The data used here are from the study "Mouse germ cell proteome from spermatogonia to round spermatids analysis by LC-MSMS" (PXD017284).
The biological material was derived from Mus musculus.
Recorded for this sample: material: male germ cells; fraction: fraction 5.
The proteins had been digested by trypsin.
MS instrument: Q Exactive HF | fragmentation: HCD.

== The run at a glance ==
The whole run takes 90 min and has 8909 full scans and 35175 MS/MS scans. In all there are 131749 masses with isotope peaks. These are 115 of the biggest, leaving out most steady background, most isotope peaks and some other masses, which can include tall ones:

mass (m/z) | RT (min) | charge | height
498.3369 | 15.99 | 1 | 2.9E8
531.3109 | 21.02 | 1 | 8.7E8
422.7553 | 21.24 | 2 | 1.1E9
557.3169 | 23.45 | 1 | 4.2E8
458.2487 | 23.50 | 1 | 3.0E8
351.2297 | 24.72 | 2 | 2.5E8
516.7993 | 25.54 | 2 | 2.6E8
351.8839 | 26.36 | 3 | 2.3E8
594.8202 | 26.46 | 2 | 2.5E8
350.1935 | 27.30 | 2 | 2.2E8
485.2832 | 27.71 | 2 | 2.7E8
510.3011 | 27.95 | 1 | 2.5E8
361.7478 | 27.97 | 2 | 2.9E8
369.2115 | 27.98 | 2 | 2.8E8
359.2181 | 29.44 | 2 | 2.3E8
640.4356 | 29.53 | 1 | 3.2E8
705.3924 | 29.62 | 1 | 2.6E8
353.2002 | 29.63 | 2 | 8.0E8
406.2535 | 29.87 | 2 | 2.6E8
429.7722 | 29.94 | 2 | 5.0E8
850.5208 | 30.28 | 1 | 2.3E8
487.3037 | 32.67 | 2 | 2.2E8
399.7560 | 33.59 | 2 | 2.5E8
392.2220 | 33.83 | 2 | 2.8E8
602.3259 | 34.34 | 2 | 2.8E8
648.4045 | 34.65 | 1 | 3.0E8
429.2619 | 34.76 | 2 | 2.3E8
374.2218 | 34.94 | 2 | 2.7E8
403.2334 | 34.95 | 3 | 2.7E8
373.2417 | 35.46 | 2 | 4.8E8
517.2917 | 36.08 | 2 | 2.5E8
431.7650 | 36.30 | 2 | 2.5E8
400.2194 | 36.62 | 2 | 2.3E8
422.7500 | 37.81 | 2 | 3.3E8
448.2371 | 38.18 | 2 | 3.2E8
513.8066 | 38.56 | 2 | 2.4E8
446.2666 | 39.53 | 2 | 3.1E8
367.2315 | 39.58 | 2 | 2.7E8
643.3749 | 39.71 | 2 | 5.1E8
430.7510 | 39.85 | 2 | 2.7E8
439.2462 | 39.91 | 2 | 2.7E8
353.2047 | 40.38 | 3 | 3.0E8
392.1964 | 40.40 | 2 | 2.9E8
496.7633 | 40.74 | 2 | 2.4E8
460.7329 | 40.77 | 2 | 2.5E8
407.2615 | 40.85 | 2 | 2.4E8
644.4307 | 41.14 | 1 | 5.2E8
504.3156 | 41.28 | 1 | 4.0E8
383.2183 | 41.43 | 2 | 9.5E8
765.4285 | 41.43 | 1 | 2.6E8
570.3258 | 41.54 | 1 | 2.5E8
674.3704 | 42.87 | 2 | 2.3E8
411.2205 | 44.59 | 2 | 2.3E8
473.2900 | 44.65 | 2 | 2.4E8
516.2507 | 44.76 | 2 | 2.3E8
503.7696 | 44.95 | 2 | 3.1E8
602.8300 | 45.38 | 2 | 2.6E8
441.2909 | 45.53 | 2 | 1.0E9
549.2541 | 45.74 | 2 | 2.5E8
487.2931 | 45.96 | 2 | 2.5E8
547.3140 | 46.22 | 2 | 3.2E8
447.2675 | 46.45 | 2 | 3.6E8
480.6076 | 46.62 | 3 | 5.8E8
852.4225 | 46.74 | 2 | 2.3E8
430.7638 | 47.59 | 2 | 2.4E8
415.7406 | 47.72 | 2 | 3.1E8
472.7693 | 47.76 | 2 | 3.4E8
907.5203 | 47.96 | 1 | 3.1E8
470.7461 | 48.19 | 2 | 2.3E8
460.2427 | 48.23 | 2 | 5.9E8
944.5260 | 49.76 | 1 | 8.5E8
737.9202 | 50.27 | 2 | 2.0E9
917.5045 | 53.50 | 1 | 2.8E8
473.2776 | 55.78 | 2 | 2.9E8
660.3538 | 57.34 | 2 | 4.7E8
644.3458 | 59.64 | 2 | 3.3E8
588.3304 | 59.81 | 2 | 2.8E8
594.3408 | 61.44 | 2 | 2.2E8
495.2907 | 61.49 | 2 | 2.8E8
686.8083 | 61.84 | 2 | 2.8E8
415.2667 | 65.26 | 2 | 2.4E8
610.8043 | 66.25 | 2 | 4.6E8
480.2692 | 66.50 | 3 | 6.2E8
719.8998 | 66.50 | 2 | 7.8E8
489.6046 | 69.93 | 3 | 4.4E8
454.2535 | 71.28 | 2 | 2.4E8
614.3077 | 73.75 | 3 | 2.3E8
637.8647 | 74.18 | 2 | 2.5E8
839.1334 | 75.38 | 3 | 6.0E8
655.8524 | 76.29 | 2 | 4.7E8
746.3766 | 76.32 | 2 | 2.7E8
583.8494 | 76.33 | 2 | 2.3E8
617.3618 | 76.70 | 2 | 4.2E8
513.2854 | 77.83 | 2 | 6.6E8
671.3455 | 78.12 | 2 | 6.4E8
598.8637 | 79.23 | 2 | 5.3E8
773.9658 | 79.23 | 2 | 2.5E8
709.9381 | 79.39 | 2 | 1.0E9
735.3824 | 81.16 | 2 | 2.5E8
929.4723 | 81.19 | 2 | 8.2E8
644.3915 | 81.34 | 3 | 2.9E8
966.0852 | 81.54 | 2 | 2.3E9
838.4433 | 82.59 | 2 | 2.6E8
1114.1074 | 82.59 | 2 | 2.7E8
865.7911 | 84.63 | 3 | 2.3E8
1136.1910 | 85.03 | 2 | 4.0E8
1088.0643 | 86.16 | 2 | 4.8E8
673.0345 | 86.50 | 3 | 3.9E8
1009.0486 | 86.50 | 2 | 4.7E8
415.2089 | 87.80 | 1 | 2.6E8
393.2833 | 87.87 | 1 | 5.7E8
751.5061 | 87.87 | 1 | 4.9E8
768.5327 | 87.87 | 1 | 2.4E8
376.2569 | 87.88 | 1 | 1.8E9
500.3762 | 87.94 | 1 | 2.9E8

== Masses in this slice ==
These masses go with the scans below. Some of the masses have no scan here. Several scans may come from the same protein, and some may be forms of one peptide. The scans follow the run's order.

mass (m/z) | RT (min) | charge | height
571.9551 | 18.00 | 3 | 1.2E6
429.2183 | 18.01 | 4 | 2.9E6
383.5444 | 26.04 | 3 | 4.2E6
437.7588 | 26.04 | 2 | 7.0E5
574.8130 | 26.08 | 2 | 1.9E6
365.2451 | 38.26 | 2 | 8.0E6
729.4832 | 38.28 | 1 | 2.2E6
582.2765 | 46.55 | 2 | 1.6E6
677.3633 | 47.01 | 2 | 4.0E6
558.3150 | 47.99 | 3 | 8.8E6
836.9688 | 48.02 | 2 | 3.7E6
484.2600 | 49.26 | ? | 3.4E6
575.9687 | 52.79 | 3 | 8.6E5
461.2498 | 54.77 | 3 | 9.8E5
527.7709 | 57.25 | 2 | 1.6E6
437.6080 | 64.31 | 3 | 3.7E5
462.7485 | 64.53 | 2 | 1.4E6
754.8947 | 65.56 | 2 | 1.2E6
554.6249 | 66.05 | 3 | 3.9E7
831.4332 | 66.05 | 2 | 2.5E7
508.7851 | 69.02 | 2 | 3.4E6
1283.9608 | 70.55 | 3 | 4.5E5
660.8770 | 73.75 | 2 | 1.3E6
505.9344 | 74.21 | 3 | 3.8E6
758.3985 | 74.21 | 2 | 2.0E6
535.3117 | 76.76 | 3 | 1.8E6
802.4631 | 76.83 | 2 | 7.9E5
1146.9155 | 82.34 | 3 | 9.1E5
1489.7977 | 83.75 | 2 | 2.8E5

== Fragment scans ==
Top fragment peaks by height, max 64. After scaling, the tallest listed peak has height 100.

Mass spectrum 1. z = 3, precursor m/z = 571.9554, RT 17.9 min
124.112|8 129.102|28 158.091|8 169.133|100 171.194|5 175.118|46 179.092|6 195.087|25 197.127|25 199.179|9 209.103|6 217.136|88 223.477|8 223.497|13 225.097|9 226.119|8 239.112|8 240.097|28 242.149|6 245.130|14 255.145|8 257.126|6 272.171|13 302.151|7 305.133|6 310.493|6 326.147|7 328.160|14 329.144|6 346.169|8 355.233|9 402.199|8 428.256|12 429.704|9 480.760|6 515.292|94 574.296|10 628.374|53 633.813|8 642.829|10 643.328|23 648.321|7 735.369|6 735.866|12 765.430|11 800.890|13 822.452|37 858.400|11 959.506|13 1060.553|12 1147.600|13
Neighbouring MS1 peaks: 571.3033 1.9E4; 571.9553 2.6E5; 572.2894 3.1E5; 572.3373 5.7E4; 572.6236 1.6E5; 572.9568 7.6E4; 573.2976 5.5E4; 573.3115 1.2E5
Ions assigned: y1-NH3 158.091; PV-CO internal 169.133; y1 175.118; HG internal 195.087; PV internal 197.127; a2 217.136; HS internal 225.097; TH internal 239.112; b2 245.130; b3 302.151; y4 428.256; y5 515.292; y11^2 574.296; y6 628.374; y12-H2O^2 633.813; y12^2 642.829; y14^2 735.369; y7 765.430; y15^2 800.890; y8 822.452; y9 959.506; y10 1060.553; y11 1147.600
Putative peptide: IMGQHSTHGHISGPVR
Confidence: firm, 98%

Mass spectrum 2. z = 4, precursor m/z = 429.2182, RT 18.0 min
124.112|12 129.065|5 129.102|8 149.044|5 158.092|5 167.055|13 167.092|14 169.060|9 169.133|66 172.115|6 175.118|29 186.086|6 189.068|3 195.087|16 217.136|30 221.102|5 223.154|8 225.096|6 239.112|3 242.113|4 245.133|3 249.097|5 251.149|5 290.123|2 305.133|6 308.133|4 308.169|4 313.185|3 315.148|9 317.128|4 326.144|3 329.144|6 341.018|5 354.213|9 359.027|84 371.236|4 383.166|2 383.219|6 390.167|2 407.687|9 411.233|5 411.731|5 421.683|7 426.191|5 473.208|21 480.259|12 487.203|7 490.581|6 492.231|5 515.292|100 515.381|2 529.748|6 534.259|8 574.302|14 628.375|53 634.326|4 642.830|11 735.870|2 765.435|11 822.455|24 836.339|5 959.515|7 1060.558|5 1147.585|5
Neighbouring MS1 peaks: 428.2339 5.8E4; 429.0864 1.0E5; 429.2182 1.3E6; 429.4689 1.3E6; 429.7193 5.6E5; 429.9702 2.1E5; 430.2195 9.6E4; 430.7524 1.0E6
Same neutral mass as scan 1, at another charge and at about the same time. Recurring here: that scan's y6, y7, y8, y9, y10, y11, y11^2 and y12^2.
Ions assigned: y1-NH3 158.092; HG-CO internal 167.092; y1 175.118; GQ internal 186.086; MG internal 189.068; HG internal 195.087; a2 217.136; TH-H2O internal 221.102; HI-CO internal 223.154; HS internal 225.096; TH internal 239.112; SGP internal 242.113; b2 245.133; HI internal 251.149; HST-H2O internal 308.133; GHI internal 308.169; MGQ internal 317.128; HST internal 326.144; y3-NH3 354.213; y3 371.236; STHG internal 383.166; y7^2 383.219; y4-NH3 411.233; y8^2 411.731; y9^2 480.259; y14^3 490.581; y5 515.292; y15^3 534.259; y11^2 574.302; y6 628.375; y12^2 642.830; y7 765.435; y8 822.455; y9 959.515; y10 1060.558; y11 1147.585
Putative peptide: IMGQHSTHGHISGPVR
Confidence: firm, 99%

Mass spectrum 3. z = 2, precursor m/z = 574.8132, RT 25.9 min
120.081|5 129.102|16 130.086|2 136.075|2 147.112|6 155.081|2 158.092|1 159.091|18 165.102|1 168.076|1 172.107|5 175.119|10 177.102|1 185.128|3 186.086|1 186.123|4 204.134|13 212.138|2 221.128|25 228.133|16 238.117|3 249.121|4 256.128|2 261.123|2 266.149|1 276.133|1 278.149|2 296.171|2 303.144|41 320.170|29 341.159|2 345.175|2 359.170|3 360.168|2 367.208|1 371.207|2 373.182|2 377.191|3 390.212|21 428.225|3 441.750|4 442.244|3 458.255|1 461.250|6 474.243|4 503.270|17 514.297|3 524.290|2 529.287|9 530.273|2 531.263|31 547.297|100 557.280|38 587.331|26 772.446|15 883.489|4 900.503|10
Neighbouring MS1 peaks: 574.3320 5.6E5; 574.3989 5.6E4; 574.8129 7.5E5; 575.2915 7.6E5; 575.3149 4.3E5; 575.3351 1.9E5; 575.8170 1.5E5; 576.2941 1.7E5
Ions assigned: immonium F 120.081; y1-NH3 158.092; y1 175.119; a2 221.128; b2 249.121; b3-H2O 359.170; y3-NH3 360.168; y3 377.191; y8-NH3^2 442.244; FQGK internal 461.250; y9^2 524.290; y5 587.331; y8-NH3 883.489; y8 900.503
Putative peptide: TFQGKPIMAR
Confidence: firm, 99%

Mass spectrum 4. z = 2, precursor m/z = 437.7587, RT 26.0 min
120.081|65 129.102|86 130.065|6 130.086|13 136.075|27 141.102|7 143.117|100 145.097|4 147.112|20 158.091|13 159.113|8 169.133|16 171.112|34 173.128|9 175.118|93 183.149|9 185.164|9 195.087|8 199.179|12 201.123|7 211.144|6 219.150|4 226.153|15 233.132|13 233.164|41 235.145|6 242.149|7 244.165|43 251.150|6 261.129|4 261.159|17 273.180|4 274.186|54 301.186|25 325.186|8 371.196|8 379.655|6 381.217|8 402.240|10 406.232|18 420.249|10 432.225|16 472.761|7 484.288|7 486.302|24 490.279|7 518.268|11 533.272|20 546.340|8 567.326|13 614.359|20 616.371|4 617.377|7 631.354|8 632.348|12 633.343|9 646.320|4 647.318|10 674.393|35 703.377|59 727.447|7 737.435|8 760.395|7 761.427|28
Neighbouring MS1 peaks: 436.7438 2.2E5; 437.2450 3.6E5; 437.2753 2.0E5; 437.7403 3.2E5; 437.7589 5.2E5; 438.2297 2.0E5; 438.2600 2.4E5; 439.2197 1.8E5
Ions assigned: immonium F 120.081; y1-NH3 158.091; y1 175.118; a2 233.164; b4-NH3^2 235.145; b2 261.159; y2 274.186; b4 486.302; y5 614.359; y6 727.447
Putative peptide: FLKPDVR
Confidence: tentative, 50%
Also possible: none of these (tentative, 50%)

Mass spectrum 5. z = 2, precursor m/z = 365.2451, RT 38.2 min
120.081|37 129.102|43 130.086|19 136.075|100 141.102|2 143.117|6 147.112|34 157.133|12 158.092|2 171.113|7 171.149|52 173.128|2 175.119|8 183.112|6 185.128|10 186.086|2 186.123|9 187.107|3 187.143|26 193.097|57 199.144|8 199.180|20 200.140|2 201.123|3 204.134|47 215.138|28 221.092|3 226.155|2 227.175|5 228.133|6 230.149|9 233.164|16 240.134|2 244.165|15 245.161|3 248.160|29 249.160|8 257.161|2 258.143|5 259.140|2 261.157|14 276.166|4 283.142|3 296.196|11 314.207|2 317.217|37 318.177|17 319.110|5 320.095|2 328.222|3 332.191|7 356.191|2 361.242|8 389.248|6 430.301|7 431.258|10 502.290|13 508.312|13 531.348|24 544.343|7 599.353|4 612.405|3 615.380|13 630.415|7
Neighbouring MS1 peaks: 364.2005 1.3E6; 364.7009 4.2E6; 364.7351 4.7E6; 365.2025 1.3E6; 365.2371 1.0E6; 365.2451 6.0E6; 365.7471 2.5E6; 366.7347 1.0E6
Ions assigned: y1-H2O 129.102; y1-NH3 130.086; y1 147.112; a2 171.149; y2-H2O 186.123; y2-NH3 187.107; b2 199.144; y2 204.134; VTL-H2O internal 296.196; VTL internal 314.207; y3 317.217; TLL internal 328.222; y4 430.301; y5 531.348; y6-H2O 612.405; y6 630.415
Putative peptide: VVTLLGK
Confidence: firm, 99%

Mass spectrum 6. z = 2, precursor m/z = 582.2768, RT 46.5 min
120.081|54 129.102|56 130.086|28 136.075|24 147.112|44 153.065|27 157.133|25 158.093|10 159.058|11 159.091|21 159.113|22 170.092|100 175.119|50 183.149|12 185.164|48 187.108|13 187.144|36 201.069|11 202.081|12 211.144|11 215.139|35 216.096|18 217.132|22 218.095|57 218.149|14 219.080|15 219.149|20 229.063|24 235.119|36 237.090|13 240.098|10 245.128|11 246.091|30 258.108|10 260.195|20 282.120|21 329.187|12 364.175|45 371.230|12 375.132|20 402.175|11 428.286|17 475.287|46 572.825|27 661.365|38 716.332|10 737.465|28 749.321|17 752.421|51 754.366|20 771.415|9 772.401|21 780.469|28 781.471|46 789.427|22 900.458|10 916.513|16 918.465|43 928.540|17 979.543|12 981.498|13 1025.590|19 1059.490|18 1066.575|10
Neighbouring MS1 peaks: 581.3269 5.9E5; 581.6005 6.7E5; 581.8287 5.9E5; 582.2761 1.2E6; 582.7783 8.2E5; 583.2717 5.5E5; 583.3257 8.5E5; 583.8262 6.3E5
Ions assigned: y1-H2O 129.102; y1-NH3 130.086; y1 147.112; immonium W 159.091; a2 218.095; b2-NH3 229.063; b2 246.091; y2 260.195; y3-NH3 371.230; b3 375.132; QWS internal 402.175; y4 475.287; y5 661.365; y6-H2O 771.415; y6-NH3 772.401; y6 789.427; y7-H2O 900.458; y7 918.465
Putative peptide: NMEQWSQLK
Confidence: firm, 99%

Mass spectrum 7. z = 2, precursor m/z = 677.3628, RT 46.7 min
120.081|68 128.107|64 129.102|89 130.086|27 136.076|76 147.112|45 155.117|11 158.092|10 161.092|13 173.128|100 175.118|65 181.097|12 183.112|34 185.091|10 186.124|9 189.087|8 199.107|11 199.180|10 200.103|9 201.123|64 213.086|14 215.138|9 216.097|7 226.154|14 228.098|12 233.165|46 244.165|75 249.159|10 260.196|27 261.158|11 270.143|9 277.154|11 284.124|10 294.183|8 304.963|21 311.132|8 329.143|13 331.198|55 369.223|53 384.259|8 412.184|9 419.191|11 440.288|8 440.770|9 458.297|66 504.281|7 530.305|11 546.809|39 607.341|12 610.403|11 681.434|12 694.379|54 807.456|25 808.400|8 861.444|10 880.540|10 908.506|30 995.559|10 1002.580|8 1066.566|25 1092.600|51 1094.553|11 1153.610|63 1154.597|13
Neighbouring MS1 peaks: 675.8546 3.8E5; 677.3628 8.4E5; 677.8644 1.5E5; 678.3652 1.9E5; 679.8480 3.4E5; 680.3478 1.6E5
Ions assigned: y1-H2O 129.102; y1-NH3 130.086; immonium Y 136.076; y1 147.112; TS-CO internal 161.092; a2 173.128; b2-H2O 183.112; SP internal 185.091; TS internal 189.087; b2 201.123; TL internal 215.138; y2-H2O 226.154; y2 244.165; YL-CO internal 249.159; b3-H2O 270.143; YL internal 277.154; y3 331.198; y5 607.341; y6 694.379; y7 807.456; y8 908.506; y10 1066.566; y11 1153.610
Putative peptide: VTSGTTLSYLSPK
Confidence: firm, 99%

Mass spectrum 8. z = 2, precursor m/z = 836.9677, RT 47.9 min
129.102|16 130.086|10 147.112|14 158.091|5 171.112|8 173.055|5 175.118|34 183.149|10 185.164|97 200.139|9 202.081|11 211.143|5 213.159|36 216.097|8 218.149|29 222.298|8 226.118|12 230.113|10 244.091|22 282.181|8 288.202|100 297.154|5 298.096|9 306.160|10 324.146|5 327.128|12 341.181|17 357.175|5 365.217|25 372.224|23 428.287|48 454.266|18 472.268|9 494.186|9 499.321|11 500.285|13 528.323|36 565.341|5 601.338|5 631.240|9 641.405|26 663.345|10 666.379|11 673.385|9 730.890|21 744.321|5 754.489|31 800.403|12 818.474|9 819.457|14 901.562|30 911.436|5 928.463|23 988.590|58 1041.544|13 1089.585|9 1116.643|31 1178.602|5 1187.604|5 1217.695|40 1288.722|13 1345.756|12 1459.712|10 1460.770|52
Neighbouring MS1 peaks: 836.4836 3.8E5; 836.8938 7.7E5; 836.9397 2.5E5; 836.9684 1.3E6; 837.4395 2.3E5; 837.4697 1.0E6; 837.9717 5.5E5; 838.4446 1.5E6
Ions assigned: y1-H2O 129.102; y1-NH3 130.086; y1 147.112; N(+0.98)G internal 173.055; a2 185.164; b2 213.159; QS internal 216.097; PQ internal 226.118; TQ internal 230.113; N(+0.98)GA internal 244.091; y3 372.224; y4 528.323; y5 641.405; y12^2 673.385; y13^2 730.890; y6 754.489; y7 901.562; y8 988.590; y9 1116.643; y10 1217.695; y11 1288.722; y12 1345.756; y13 1460.770
Putative peptide: LVN(+0.98)GATQSFIIRPQK
Confidence: firm, 99%

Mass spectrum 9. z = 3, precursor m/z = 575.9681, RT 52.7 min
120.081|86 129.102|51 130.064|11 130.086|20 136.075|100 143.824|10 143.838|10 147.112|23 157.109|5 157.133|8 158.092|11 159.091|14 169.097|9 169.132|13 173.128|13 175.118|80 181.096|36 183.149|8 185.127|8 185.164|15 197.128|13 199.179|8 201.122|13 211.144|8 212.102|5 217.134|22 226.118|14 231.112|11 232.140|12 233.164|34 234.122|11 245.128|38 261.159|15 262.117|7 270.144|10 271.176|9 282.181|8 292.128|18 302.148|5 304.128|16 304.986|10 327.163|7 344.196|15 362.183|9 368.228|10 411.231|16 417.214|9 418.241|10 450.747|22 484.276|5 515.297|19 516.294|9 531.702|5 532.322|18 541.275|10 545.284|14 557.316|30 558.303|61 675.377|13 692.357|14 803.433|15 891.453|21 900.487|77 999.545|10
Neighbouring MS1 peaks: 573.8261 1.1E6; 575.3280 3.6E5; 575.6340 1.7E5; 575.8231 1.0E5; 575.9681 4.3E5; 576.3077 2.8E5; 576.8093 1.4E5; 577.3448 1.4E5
Ions assigned: immonium F 120.081; immonium Y 136.075; y1-H2O 157.109; y1-NH3 158.092; y1 175.118; b2 292.128; y8^2 450.747; y6 675.377; y7 803.433; y8 900.487
Putative peptide: YQFSSIVPQESVGKR at M+1
Confidence: good, 90%

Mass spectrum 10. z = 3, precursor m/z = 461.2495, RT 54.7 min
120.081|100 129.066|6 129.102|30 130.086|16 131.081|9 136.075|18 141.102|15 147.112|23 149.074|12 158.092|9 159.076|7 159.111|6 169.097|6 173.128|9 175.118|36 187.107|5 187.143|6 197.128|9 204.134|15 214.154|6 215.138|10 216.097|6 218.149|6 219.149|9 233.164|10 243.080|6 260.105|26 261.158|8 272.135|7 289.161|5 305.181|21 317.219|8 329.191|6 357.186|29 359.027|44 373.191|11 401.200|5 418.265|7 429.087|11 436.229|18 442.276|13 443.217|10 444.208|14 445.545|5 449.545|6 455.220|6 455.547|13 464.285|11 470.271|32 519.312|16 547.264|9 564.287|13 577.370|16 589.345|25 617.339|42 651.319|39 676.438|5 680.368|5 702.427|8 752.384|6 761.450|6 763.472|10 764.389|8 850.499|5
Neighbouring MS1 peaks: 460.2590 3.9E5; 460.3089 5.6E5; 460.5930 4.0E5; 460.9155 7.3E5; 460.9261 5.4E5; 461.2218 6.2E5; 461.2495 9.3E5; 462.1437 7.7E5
Ions assigned: immonium F 120.081; y1-NH3 158.092; y1 175.118; y2-NH3 272.135; y2 289.161; a3 329.191; b3 357.186; y3 436.229; a4 442.276; b4 470.271; y4-NH3 547.264; y4 564.287; a5 589.345; b5 617.339; y5 651.319
Putative peptide: RAEIFLSQFNR at M+1
Confidence: firm, 99%

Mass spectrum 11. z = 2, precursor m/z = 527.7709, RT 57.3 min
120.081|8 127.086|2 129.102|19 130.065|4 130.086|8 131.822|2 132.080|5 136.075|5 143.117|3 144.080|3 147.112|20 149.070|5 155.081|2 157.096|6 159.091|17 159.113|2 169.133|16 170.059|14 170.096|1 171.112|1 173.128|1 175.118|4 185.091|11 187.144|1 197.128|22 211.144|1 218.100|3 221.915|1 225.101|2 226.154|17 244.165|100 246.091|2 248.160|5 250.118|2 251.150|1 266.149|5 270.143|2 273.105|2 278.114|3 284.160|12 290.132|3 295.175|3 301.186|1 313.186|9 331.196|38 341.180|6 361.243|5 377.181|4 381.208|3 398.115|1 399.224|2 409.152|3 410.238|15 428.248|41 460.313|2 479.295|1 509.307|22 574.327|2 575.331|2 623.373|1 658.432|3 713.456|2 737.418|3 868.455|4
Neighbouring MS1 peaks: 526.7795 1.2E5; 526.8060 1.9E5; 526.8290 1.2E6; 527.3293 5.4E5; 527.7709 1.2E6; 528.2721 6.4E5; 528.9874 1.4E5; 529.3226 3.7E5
Ions assigned: y1-H2O 129.102; y1-NH3 130.086; immonium Y 136.075; y1 147.112; immonium W 159.091; y2 248.160; a2 290.132; y3 361.243; y4 460.313; y5 623.373; y6 737.418; y7 868.455
Putative peptide: WMNYVLTK
Confidence: good, 90%

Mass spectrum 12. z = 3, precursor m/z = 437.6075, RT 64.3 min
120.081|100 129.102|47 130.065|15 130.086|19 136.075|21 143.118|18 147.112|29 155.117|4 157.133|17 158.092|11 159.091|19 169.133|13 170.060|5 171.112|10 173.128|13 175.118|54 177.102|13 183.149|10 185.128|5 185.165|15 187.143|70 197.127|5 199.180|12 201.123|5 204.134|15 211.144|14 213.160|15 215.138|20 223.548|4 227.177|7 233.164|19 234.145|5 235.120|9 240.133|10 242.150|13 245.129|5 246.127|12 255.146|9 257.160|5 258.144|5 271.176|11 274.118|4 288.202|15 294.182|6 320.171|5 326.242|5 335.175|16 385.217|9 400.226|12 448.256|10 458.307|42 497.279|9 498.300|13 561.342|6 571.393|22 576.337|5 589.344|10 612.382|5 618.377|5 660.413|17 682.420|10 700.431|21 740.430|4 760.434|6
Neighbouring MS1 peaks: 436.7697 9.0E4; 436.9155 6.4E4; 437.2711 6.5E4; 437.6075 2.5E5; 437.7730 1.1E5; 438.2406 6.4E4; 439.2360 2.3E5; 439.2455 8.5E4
Ions assigned: b2-H2O^2 120.081; y1-NH3 158.092; y1 175.118; b2-NH3 240.133; b2 257.160; y2-NH3 271.176; y2 288.202; b3 385.217; y4 458.307; b4 498.300; y5 571.393; y6-H2O 682.420; y6 700.431; b6 740.430
Putative peptide: KQQLIELGLLR
Confidence: firm, 99%

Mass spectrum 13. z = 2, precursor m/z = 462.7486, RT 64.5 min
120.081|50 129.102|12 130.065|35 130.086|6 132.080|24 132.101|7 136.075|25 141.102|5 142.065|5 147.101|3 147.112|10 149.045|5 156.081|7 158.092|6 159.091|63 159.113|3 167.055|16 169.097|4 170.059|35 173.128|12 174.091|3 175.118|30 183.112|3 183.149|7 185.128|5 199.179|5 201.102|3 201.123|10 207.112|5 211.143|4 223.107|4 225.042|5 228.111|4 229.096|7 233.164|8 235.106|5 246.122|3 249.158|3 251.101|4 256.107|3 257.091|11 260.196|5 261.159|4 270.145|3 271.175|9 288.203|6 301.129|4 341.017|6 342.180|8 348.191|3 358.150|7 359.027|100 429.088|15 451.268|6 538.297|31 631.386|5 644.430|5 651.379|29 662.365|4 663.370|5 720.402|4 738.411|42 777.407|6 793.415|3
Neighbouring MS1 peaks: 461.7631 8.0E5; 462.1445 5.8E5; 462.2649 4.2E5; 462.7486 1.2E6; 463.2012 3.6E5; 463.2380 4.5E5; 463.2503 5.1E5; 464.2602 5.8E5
Ions assigned: immonium Y 136.075; y1-NH3 158.092; immonium W 159.091; y1 175.118; a2 246.122; b2-H2O 256.107; y2-NH3 271.175; y2 288.203; y3 451.268; y4 538.297; y5 651.379; y6-H2O 720.402; y6 738.411
Putative peptide: WSLSYLR
Confidence: firm, 99%

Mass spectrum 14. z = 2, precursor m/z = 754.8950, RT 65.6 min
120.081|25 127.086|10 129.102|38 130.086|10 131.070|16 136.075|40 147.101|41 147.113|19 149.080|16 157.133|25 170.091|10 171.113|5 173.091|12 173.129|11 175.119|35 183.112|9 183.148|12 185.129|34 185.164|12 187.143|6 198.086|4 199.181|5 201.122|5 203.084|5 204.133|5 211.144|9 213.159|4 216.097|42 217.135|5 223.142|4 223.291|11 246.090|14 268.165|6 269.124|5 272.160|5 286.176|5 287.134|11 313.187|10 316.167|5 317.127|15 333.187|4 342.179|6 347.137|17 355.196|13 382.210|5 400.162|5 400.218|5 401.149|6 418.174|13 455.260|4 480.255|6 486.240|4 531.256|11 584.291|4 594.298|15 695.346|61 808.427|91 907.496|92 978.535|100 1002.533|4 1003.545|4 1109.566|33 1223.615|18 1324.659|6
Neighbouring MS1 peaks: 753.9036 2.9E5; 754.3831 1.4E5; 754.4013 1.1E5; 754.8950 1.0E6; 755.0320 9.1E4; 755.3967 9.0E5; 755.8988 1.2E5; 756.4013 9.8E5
Ions assigned: immonium F 120.081; a2 157.133; AV internal 171.113; AT internal 173.091; y1 175.119; b2 185.129; VI-CO internal 185.164; TN-H2O internal 198.086; MA internal 203.084; VI internal 213.159; TN internal 216.097; NM internal 246.090; b3-H2O 268.165; ATN-H2O internal 269.124; b3 286.176; ATN internal 287.134; NMA internal 317.127; y3 333.187; TNM internal 347.137; b4-H2O 382.210; b4 400.218; ATNM internal 418.174; y4 480.255; b5 531.256; b6-H2O 584.291; y5 594.298; y6 695.346; y7 808.427; y8 907.496; y9 978.535; y10 1109.566; y11 1223.615; y12 1324.659
Putative peptide: LATNMAVITNFSAR
Confidence: firm, 99%

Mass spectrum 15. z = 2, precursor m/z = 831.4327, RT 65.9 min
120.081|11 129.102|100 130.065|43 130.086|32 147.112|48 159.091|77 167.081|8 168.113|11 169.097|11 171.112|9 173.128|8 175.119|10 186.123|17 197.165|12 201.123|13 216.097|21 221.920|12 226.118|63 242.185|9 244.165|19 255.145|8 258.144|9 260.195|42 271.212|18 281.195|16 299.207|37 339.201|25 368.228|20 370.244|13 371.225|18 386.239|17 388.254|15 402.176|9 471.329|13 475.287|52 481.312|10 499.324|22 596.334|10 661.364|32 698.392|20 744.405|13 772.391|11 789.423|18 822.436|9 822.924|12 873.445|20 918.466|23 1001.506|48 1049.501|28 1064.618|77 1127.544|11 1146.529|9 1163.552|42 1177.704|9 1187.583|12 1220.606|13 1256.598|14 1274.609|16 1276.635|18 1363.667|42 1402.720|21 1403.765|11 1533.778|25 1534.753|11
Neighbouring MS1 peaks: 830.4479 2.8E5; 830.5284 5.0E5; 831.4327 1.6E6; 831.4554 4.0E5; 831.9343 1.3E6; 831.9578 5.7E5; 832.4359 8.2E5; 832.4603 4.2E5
Relative to scan 6, the neutral mass is about 498.31 Da heavier. Shared peaks include scan 6's y1, y2, y4, y5, y6 and y7. Shifted by that mass: scan 6's b2 to 744.405 (b7 here), b3 to 873.445 (b8 here).
Ions assigned: y1-H2O 129.102; y1-NH3 130.086; y1 147.112; immonium W 159.091; b2-H2O 168.113; b2-NH3 169.097; GI internal 171.112; IS-CO internal 173.128; b2 186.123; IS internal 201.123; SQ internal 216.097; y2-H2O 242.185; GIS internal 258.144; y2 260.195; a3 271.212; b3-H2O 281.195; b3 299.207; b4-H2O 368.228; y3-H2O 370.244; y3-NH3 371.225; b4 386.239; y3 388.254; QWS internal 402.176; a5 471.329; y4 475.287; b5-H2O 481.312; b5 499.324; b6-NH3 596.334; y5 661.364; b7 744.405; y6-NH3 772.391; y6 789.423; precursor-H2O^2 822.436; precursor-NH3^2 822.924; b8 873.445; y7 918.466; b9 1001.506; y8 1049.501; y9-NH3 1146.529; y9 1163.552; b10 1187.583; b11-H2O 1256.598; b11 1274.609; y10 1276.635; y11 1363.667; y13 1533.778
Putative peptide: KGISLNMEQWSQLK
Confidence: firm, 99%

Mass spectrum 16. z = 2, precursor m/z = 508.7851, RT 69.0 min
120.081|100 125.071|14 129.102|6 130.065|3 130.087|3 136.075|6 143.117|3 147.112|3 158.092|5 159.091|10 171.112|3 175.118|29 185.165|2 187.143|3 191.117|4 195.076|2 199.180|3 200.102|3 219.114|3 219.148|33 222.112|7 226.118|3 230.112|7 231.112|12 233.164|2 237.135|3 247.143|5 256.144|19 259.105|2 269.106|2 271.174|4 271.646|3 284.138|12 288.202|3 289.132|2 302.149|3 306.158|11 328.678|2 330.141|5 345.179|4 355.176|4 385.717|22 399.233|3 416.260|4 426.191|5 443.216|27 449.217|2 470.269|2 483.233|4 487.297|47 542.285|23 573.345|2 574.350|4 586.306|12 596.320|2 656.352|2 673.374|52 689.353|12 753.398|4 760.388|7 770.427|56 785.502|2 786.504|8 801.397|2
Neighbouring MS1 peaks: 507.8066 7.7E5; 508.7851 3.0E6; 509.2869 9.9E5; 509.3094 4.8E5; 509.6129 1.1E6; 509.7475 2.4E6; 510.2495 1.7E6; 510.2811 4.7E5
Ions assigned: immonium F 120.081; y1-NH3 158.092; immonium W 159.091; y1 175.118; AQ internal 200.102; a2 219.148; b2 247.143; PW-CO internal 256.144; y2-NH3 271.174; PW internal 284.138; y2 288.202; y5-NH3^2 328.678; PWA internal 355.176; y6^2 385.717; y3-NH3 399.233; y3 416.260; y4-NH3 470.269; PWAQ internal 483.233; y4 487.297; PWAQI internal 596.320; y5-NH3 656.352; y5 673.374; y6-NH3 753.398; y6 770.427
Putative peptide: VFPWAQIR
Confidence: firm, 99%

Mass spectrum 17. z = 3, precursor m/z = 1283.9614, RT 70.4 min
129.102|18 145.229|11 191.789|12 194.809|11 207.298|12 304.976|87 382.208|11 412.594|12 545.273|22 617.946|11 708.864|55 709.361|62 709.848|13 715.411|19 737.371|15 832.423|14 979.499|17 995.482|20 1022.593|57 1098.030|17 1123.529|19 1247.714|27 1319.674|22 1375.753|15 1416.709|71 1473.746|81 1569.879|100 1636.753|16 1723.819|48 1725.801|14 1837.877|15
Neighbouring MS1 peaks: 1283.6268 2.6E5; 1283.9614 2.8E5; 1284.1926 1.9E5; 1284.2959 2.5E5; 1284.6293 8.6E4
Ions assigned: y4 545.273; y12^2 708.864; y12^2 M+1 709.361; y13^2 737.371; y7 832.423; y8 995.482; b21-NH3^2 1098.030; y9 1123.529; y11 1319.674; y12 1416.709; y13 1473.746; y15 1723.819
Putative peptide: KADNTPSIQHLSMPMTTSALSYGPPVQYTSVQNQR at M+2
Confidence: tentative, 60%
Also possible: none of these (tentative, 40%)

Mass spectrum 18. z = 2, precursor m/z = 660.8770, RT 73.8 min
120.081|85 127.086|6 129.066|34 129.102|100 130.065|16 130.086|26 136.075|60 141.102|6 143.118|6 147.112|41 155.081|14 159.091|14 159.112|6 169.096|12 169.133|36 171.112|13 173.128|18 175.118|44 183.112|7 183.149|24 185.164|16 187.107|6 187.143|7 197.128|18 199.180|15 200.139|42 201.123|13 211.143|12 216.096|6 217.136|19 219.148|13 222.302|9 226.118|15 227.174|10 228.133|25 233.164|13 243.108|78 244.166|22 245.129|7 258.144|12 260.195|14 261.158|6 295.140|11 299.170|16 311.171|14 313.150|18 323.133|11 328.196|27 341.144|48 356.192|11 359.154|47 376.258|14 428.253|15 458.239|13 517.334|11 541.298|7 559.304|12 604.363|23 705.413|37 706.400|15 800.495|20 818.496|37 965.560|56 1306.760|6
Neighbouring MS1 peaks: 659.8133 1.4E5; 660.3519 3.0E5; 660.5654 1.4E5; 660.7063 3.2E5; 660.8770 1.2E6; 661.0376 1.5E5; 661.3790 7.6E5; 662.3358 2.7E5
Ions assigned: immonium F 120.081; b2 129.066; y1-H2O 129.102; y1-NH3 130.086; y1 147.112; b3 243.108; SGL internal 258.144; y2 260.195; ANI internal 299.170; a4 328.196; b4 356.192; y5 517.334; y6 604.363; y7 705.413; y8 818.496; y9 965.560
Putative peptide: GANIFLTSSGLIK
Confidence: firm, 99%

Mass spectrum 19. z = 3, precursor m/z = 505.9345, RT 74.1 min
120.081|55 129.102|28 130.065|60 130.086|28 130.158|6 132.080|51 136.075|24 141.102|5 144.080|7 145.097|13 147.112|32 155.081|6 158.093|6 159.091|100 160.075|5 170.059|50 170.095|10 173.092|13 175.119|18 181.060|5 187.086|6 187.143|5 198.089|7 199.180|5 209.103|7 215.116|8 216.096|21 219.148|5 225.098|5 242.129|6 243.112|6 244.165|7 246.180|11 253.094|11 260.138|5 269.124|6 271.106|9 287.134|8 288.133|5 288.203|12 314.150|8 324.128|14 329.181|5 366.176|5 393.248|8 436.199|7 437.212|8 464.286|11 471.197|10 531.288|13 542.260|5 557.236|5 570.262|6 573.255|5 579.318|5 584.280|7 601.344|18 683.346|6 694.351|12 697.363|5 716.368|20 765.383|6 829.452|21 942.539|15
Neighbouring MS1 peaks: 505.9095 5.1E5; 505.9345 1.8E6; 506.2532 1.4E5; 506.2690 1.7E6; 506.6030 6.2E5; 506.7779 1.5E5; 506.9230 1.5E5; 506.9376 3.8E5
Ions assigned: immonium F 120.081; y1-H2O 129.102; y1-NH3 130.086; y1 147.112; immonium W 159.091; y2 246.180; a2 260.138; ASQ-H2O internal 269.124; ASQ internal 287.134; b2 288.133; DHA internal 324.128; SQL internal 329.181; LDH internal 366.176; y3 393.248; LDHA internal 437.212; y4 464.286; DHAF internal 471.197; b5-NH3 557.236; y10^2 579.318; y5 601.344; y6 716.368; y7 829.452; y8 942.539
Putative peptide: WTASQLLDHAFVK
Confidence: firm, 99%

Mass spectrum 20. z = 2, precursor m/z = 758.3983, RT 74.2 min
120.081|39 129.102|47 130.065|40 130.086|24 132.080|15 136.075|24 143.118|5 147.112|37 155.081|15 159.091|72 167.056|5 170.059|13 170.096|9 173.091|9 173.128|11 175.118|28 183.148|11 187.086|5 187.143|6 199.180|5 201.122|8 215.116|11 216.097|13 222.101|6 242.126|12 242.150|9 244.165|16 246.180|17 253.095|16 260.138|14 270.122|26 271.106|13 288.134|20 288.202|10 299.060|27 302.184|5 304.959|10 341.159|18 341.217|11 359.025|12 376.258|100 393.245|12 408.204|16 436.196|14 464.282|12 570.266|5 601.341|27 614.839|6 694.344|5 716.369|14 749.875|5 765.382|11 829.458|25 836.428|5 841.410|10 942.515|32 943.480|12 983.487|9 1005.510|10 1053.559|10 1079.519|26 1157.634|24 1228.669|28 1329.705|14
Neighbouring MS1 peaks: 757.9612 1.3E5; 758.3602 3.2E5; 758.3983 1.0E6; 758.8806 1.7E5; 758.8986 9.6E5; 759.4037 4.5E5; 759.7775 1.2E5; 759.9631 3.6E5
The same neutral mass as scan 19, in a different charge state and at about the same time. The peaks in common include that scan's b2, y1, y2, y3, y4, y5, y6 and y7.
Ions assigned: immonium F 120.081; y1-H2O 129.102; y1-NH3 130.086; y1 147.112; immonium W 159.091; y2 246.180; a2 260.138; b2-H2O 270.122; b2 288.134; b3-H2O 341.159; y3 393.245; y4 464.282; y5 601.341; y11^2 614.839; y6 716.369; precursor-NH3^2 749.875; y7 829.458; y9-NH3 1053.559; y10 1157.634; y11 1228.669; y12 1329.705
Putative peptide: WTASQLLDHAFVK
Confidence: firm, 99%

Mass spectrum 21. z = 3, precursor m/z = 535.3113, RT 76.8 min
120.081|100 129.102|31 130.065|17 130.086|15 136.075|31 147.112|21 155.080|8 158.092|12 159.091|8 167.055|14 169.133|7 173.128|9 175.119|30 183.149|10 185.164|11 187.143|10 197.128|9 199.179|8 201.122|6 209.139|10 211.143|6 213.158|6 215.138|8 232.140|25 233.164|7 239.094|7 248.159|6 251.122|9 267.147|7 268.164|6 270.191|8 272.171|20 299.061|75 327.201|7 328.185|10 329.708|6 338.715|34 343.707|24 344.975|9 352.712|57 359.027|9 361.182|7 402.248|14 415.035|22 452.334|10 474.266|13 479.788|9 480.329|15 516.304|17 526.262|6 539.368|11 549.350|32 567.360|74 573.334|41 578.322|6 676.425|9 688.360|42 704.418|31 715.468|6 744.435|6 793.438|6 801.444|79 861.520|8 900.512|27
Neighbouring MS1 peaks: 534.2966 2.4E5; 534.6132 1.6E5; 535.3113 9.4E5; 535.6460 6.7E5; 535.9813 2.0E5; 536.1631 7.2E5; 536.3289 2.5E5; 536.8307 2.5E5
Ions assigned: y1-NH3 158.092; IS-CO internal 173.128; y1 175.119; LP-CO internal 183.149; VL-CO internal 185.164; IS internal 201.122; LP internal 211.143; VL internal 213.158; y2 232.140; b2 270.191; VLD internal 328.185; b6-H2O^2 343.707; b6^2 352.712; y3 361.182; b7^2 402.248; a4 452.334; y4 474.266; b4 480.329; b9^2 516.304; a5 539.368; b5-H2O 549.350; b5 567.360; y5 573.334; a6 676.425; y6 688.360; b6 704.418; y7 801.444; y8 900.512
Putative peptide: RLPISHVLDVLEGR
Confidence: firm, 99%

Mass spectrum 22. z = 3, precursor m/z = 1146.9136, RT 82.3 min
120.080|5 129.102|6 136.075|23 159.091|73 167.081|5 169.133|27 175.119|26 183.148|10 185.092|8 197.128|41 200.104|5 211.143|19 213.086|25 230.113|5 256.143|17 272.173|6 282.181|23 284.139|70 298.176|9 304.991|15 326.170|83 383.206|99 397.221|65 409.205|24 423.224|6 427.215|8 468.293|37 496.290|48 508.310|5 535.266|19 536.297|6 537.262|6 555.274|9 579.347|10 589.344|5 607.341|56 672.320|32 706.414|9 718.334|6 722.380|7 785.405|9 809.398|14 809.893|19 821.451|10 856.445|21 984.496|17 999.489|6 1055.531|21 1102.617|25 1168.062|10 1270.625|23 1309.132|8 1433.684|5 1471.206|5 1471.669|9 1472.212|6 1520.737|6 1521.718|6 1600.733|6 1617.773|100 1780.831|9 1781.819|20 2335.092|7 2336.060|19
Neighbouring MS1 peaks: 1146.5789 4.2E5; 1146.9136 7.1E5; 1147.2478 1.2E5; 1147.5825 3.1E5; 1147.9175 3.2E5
Ions assigned: immonium Y 136.075; immonium W 159.091; PS-H2O internal 167.081; a2 169.133; y1 175.119; IP-CO internal 183.148; PS internal 185.092; b2 197.128; QA internal 200.104; IP internal 211.143; DP internal 213.086; TQ internal 230.113; PW-CO internal 256.143; PLA internal 282.181; PW internal 284.139; PLD internal 326.170; b3 383.206; PWI internal 397.221; PLDP internal 423.224; PDLT internal 427.215; a4 468.293; b4 496.290; y4 535.266; PDLTQ internal 555.274; PLDPLA internal 607.341; y5 672.320; PDLTQY internal 718.334; PWIPLD internal 722.380; y6 785.405; y14^2 809.398; y14^2 M+1 809.893; b7 821.451; y7 856.445; y8 984.496; y9 1055.531; b10 1102.617; y20^2 1168.062; y11 1270.625; y12 1433.684; y26^2 1471.206; y13 1520.737; y14-NH3 1600.733; y14 1617.773; y15 1780.831; y20 2335.092
Putative peptide: VPWIPLDPLAPDLTQYPSYSQAQALHC(+57.02)TVR at M+2
Confidence: firm, 99%

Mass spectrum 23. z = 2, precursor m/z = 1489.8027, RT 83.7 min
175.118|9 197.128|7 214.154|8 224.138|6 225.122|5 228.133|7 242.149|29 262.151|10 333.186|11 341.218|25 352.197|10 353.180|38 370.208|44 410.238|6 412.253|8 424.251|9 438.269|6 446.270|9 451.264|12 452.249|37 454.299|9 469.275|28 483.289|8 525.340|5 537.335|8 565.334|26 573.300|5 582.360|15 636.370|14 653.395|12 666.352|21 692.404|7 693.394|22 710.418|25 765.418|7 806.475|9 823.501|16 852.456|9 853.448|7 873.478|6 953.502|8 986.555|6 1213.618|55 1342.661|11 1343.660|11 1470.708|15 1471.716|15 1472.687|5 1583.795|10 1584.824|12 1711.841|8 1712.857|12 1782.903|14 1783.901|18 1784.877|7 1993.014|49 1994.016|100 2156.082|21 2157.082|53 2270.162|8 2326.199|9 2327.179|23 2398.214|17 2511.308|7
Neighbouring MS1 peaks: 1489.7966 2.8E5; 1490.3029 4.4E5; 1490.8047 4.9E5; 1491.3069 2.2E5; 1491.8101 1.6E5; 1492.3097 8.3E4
Ions assigned: y1 175.118; a2 214.154; b2-H2O 224.138; b2-NH3 225.122; QV internal 228.133; b2 242.149; y2 262.151; y3 333.186; LQV internal 341.218; b3-H2O 352.197; b3-NH3 353.180; b3 370.208; PIAQ internal 410.238; QVLA internal 412.253; y4 446.270; b4-H2O 451.264; b4-NH3 452.249; LQVL internal 454.299; b4 469.275; b5-NH3 565.334; b5 582.360; b6-NH3 636.370; b6 653.395; y6 666.352; b7-H2O 692.404; b7-NH3 693.394; b7 710.418; y7 765.418; b8-NH3 806.475; b8 823.501; y8 852.456; y9 953.502; b9 986.555; y11 1213.618; y12 1342.661; y12 M+1 1343.660; y13 1470.708; y13 M+1 1471.716; y14 1583.795; y15 1711.841; y15 M+1 1712.857; y16 1782.903; y16 M+1 1783.901; y18 1993.014; y18 M+1 1994.016; y19 2156.082; y19 M+1 2157.082; y21 2326.199
Putative peptide: QLQVLAGIYPIAQIQEPYTSVGYLASR
Confidence: firm, 99%

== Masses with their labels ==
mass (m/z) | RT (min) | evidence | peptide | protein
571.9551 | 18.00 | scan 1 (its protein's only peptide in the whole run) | IMGQHSTHGHISGPVR | Tex16 (rests on one peptide)
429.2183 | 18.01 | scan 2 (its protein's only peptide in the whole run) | IMGQHSTHGHISGPVR | Tex16 (rests on one peptide)
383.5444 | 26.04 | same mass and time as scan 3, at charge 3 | TFQGKPIMAR | Larp4
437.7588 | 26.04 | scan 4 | FLKPDVR (uncertain) | Ptk2, if the peptide is right
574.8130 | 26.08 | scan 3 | TFQGKPIMAR | Larp4
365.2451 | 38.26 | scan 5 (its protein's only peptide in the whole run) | VVTLLGK | Meioc (rests on one peptide)
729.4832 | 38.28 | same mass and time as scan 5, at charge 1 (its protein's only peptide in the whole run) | VVTLLGK | Meioc (rests on one peptide)
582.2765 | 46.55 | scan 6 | NMEQWSQLK | Sub1
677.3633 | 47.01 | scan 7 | VTSGTTLSYLSPK | Stau2
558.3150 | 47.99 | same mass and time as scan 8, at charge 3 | LVN(+0.98)GATQSFIIRPQK | Ptk2
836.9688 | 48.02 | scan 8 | LVN(+0.98)GATQSFIIRPQK | Ptk2
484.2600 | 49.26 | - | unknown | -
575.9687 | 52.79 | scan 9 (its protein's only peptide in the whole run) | YQFSSIVPQESVGKR at M+1 | Tex16 (rests on one peptide)
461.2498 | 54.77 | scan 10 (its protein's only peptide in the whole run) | RAEIFLSQFNR at M+1 | Meioc (rests on one peptide)
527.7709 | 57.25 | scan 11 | WMNYVLTK | Map3k4
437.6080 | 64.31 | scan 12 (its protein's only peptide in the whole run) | KQQLIELGLLR | Cep112 (rests on one peptide)
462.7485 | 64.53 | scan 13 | WSLSYLR | Jmjd7
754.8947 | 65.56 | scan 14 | LATNMAVITNFSAR | Vps51
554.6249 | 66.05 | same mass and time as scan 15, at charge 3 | KGISLNMEQWSQLK | Sub1
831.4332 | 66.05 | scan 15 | KGISLNMEQWSQLK | Sub1
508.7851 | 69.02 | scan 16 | VFPWAQIR | Lnpep
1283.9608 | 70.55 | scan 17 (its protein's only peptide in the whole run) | KADNTPSIQHLSMPMTTSALSYGPPVQYTSVQNQR at M+2 (uncertain) | Tex16, if the peptide is right (rests on one peptide)
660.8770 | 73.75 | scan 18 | GANIFLTSSGLIK | Map3k4
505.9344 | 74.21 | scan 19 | WTASQLLDHAFVK | Map3k4
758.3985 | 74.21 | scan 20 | WTASQLLDHAFVK | Map3k4
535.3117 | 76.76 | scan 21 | RLPISHVLDVLEGR | Jmjd7
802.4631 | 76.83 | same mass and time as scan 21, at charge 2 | RLPISHVLDVLEGR | Jmjd7
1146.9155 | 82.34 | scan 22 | VPWIPLDPLAPDLTQYPSYSQAQALHC(+57.02)TVR at M+2 | Jmjd7
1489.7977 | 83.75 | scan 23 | QLQVLAGIYPIAQIQEPYTSVGYLASR | Gnl1

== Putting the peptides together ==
- Scans 1, 2 and 9: 2 peptides of Testis expressed gene 16 (Tex16, F6Z198). These scans cover residues 470-484 and 857-872 of its 1435 residues. Scan 17 may belong here too.
- Scans 5 and 10: 2 peptides of Meiosis-specific coiled-coil domain-containing protein MEIOC (Meioc, A2AG06). These scans cover residues 313-323 and 830-836 of its 965 residues.
- Scans 6 and 15: 2 peptides of Activated RNA polymerase II transcriptional coactivator p15 (Sub1, P11031). These scans cover residues 101-114 of its 127 residues.
- Scans 11, 18, 19 and 20: 3 peptides of Mitogen-activated protein kinase kinase kinase 4 (Map3k4, O08648). These scans cover residues 1064-1071, 1455-1467 and 1579-1591 of its 1597 residues.
- Scans 13, 21 and 22: 3 peptides of Bifunctional peptidase and (3S)-lysyl hydroxylase Jmjd7 (Jmjd7, P0C872). These scans cover residues 67-73, 106-119 and 235-264 of its 316 residues.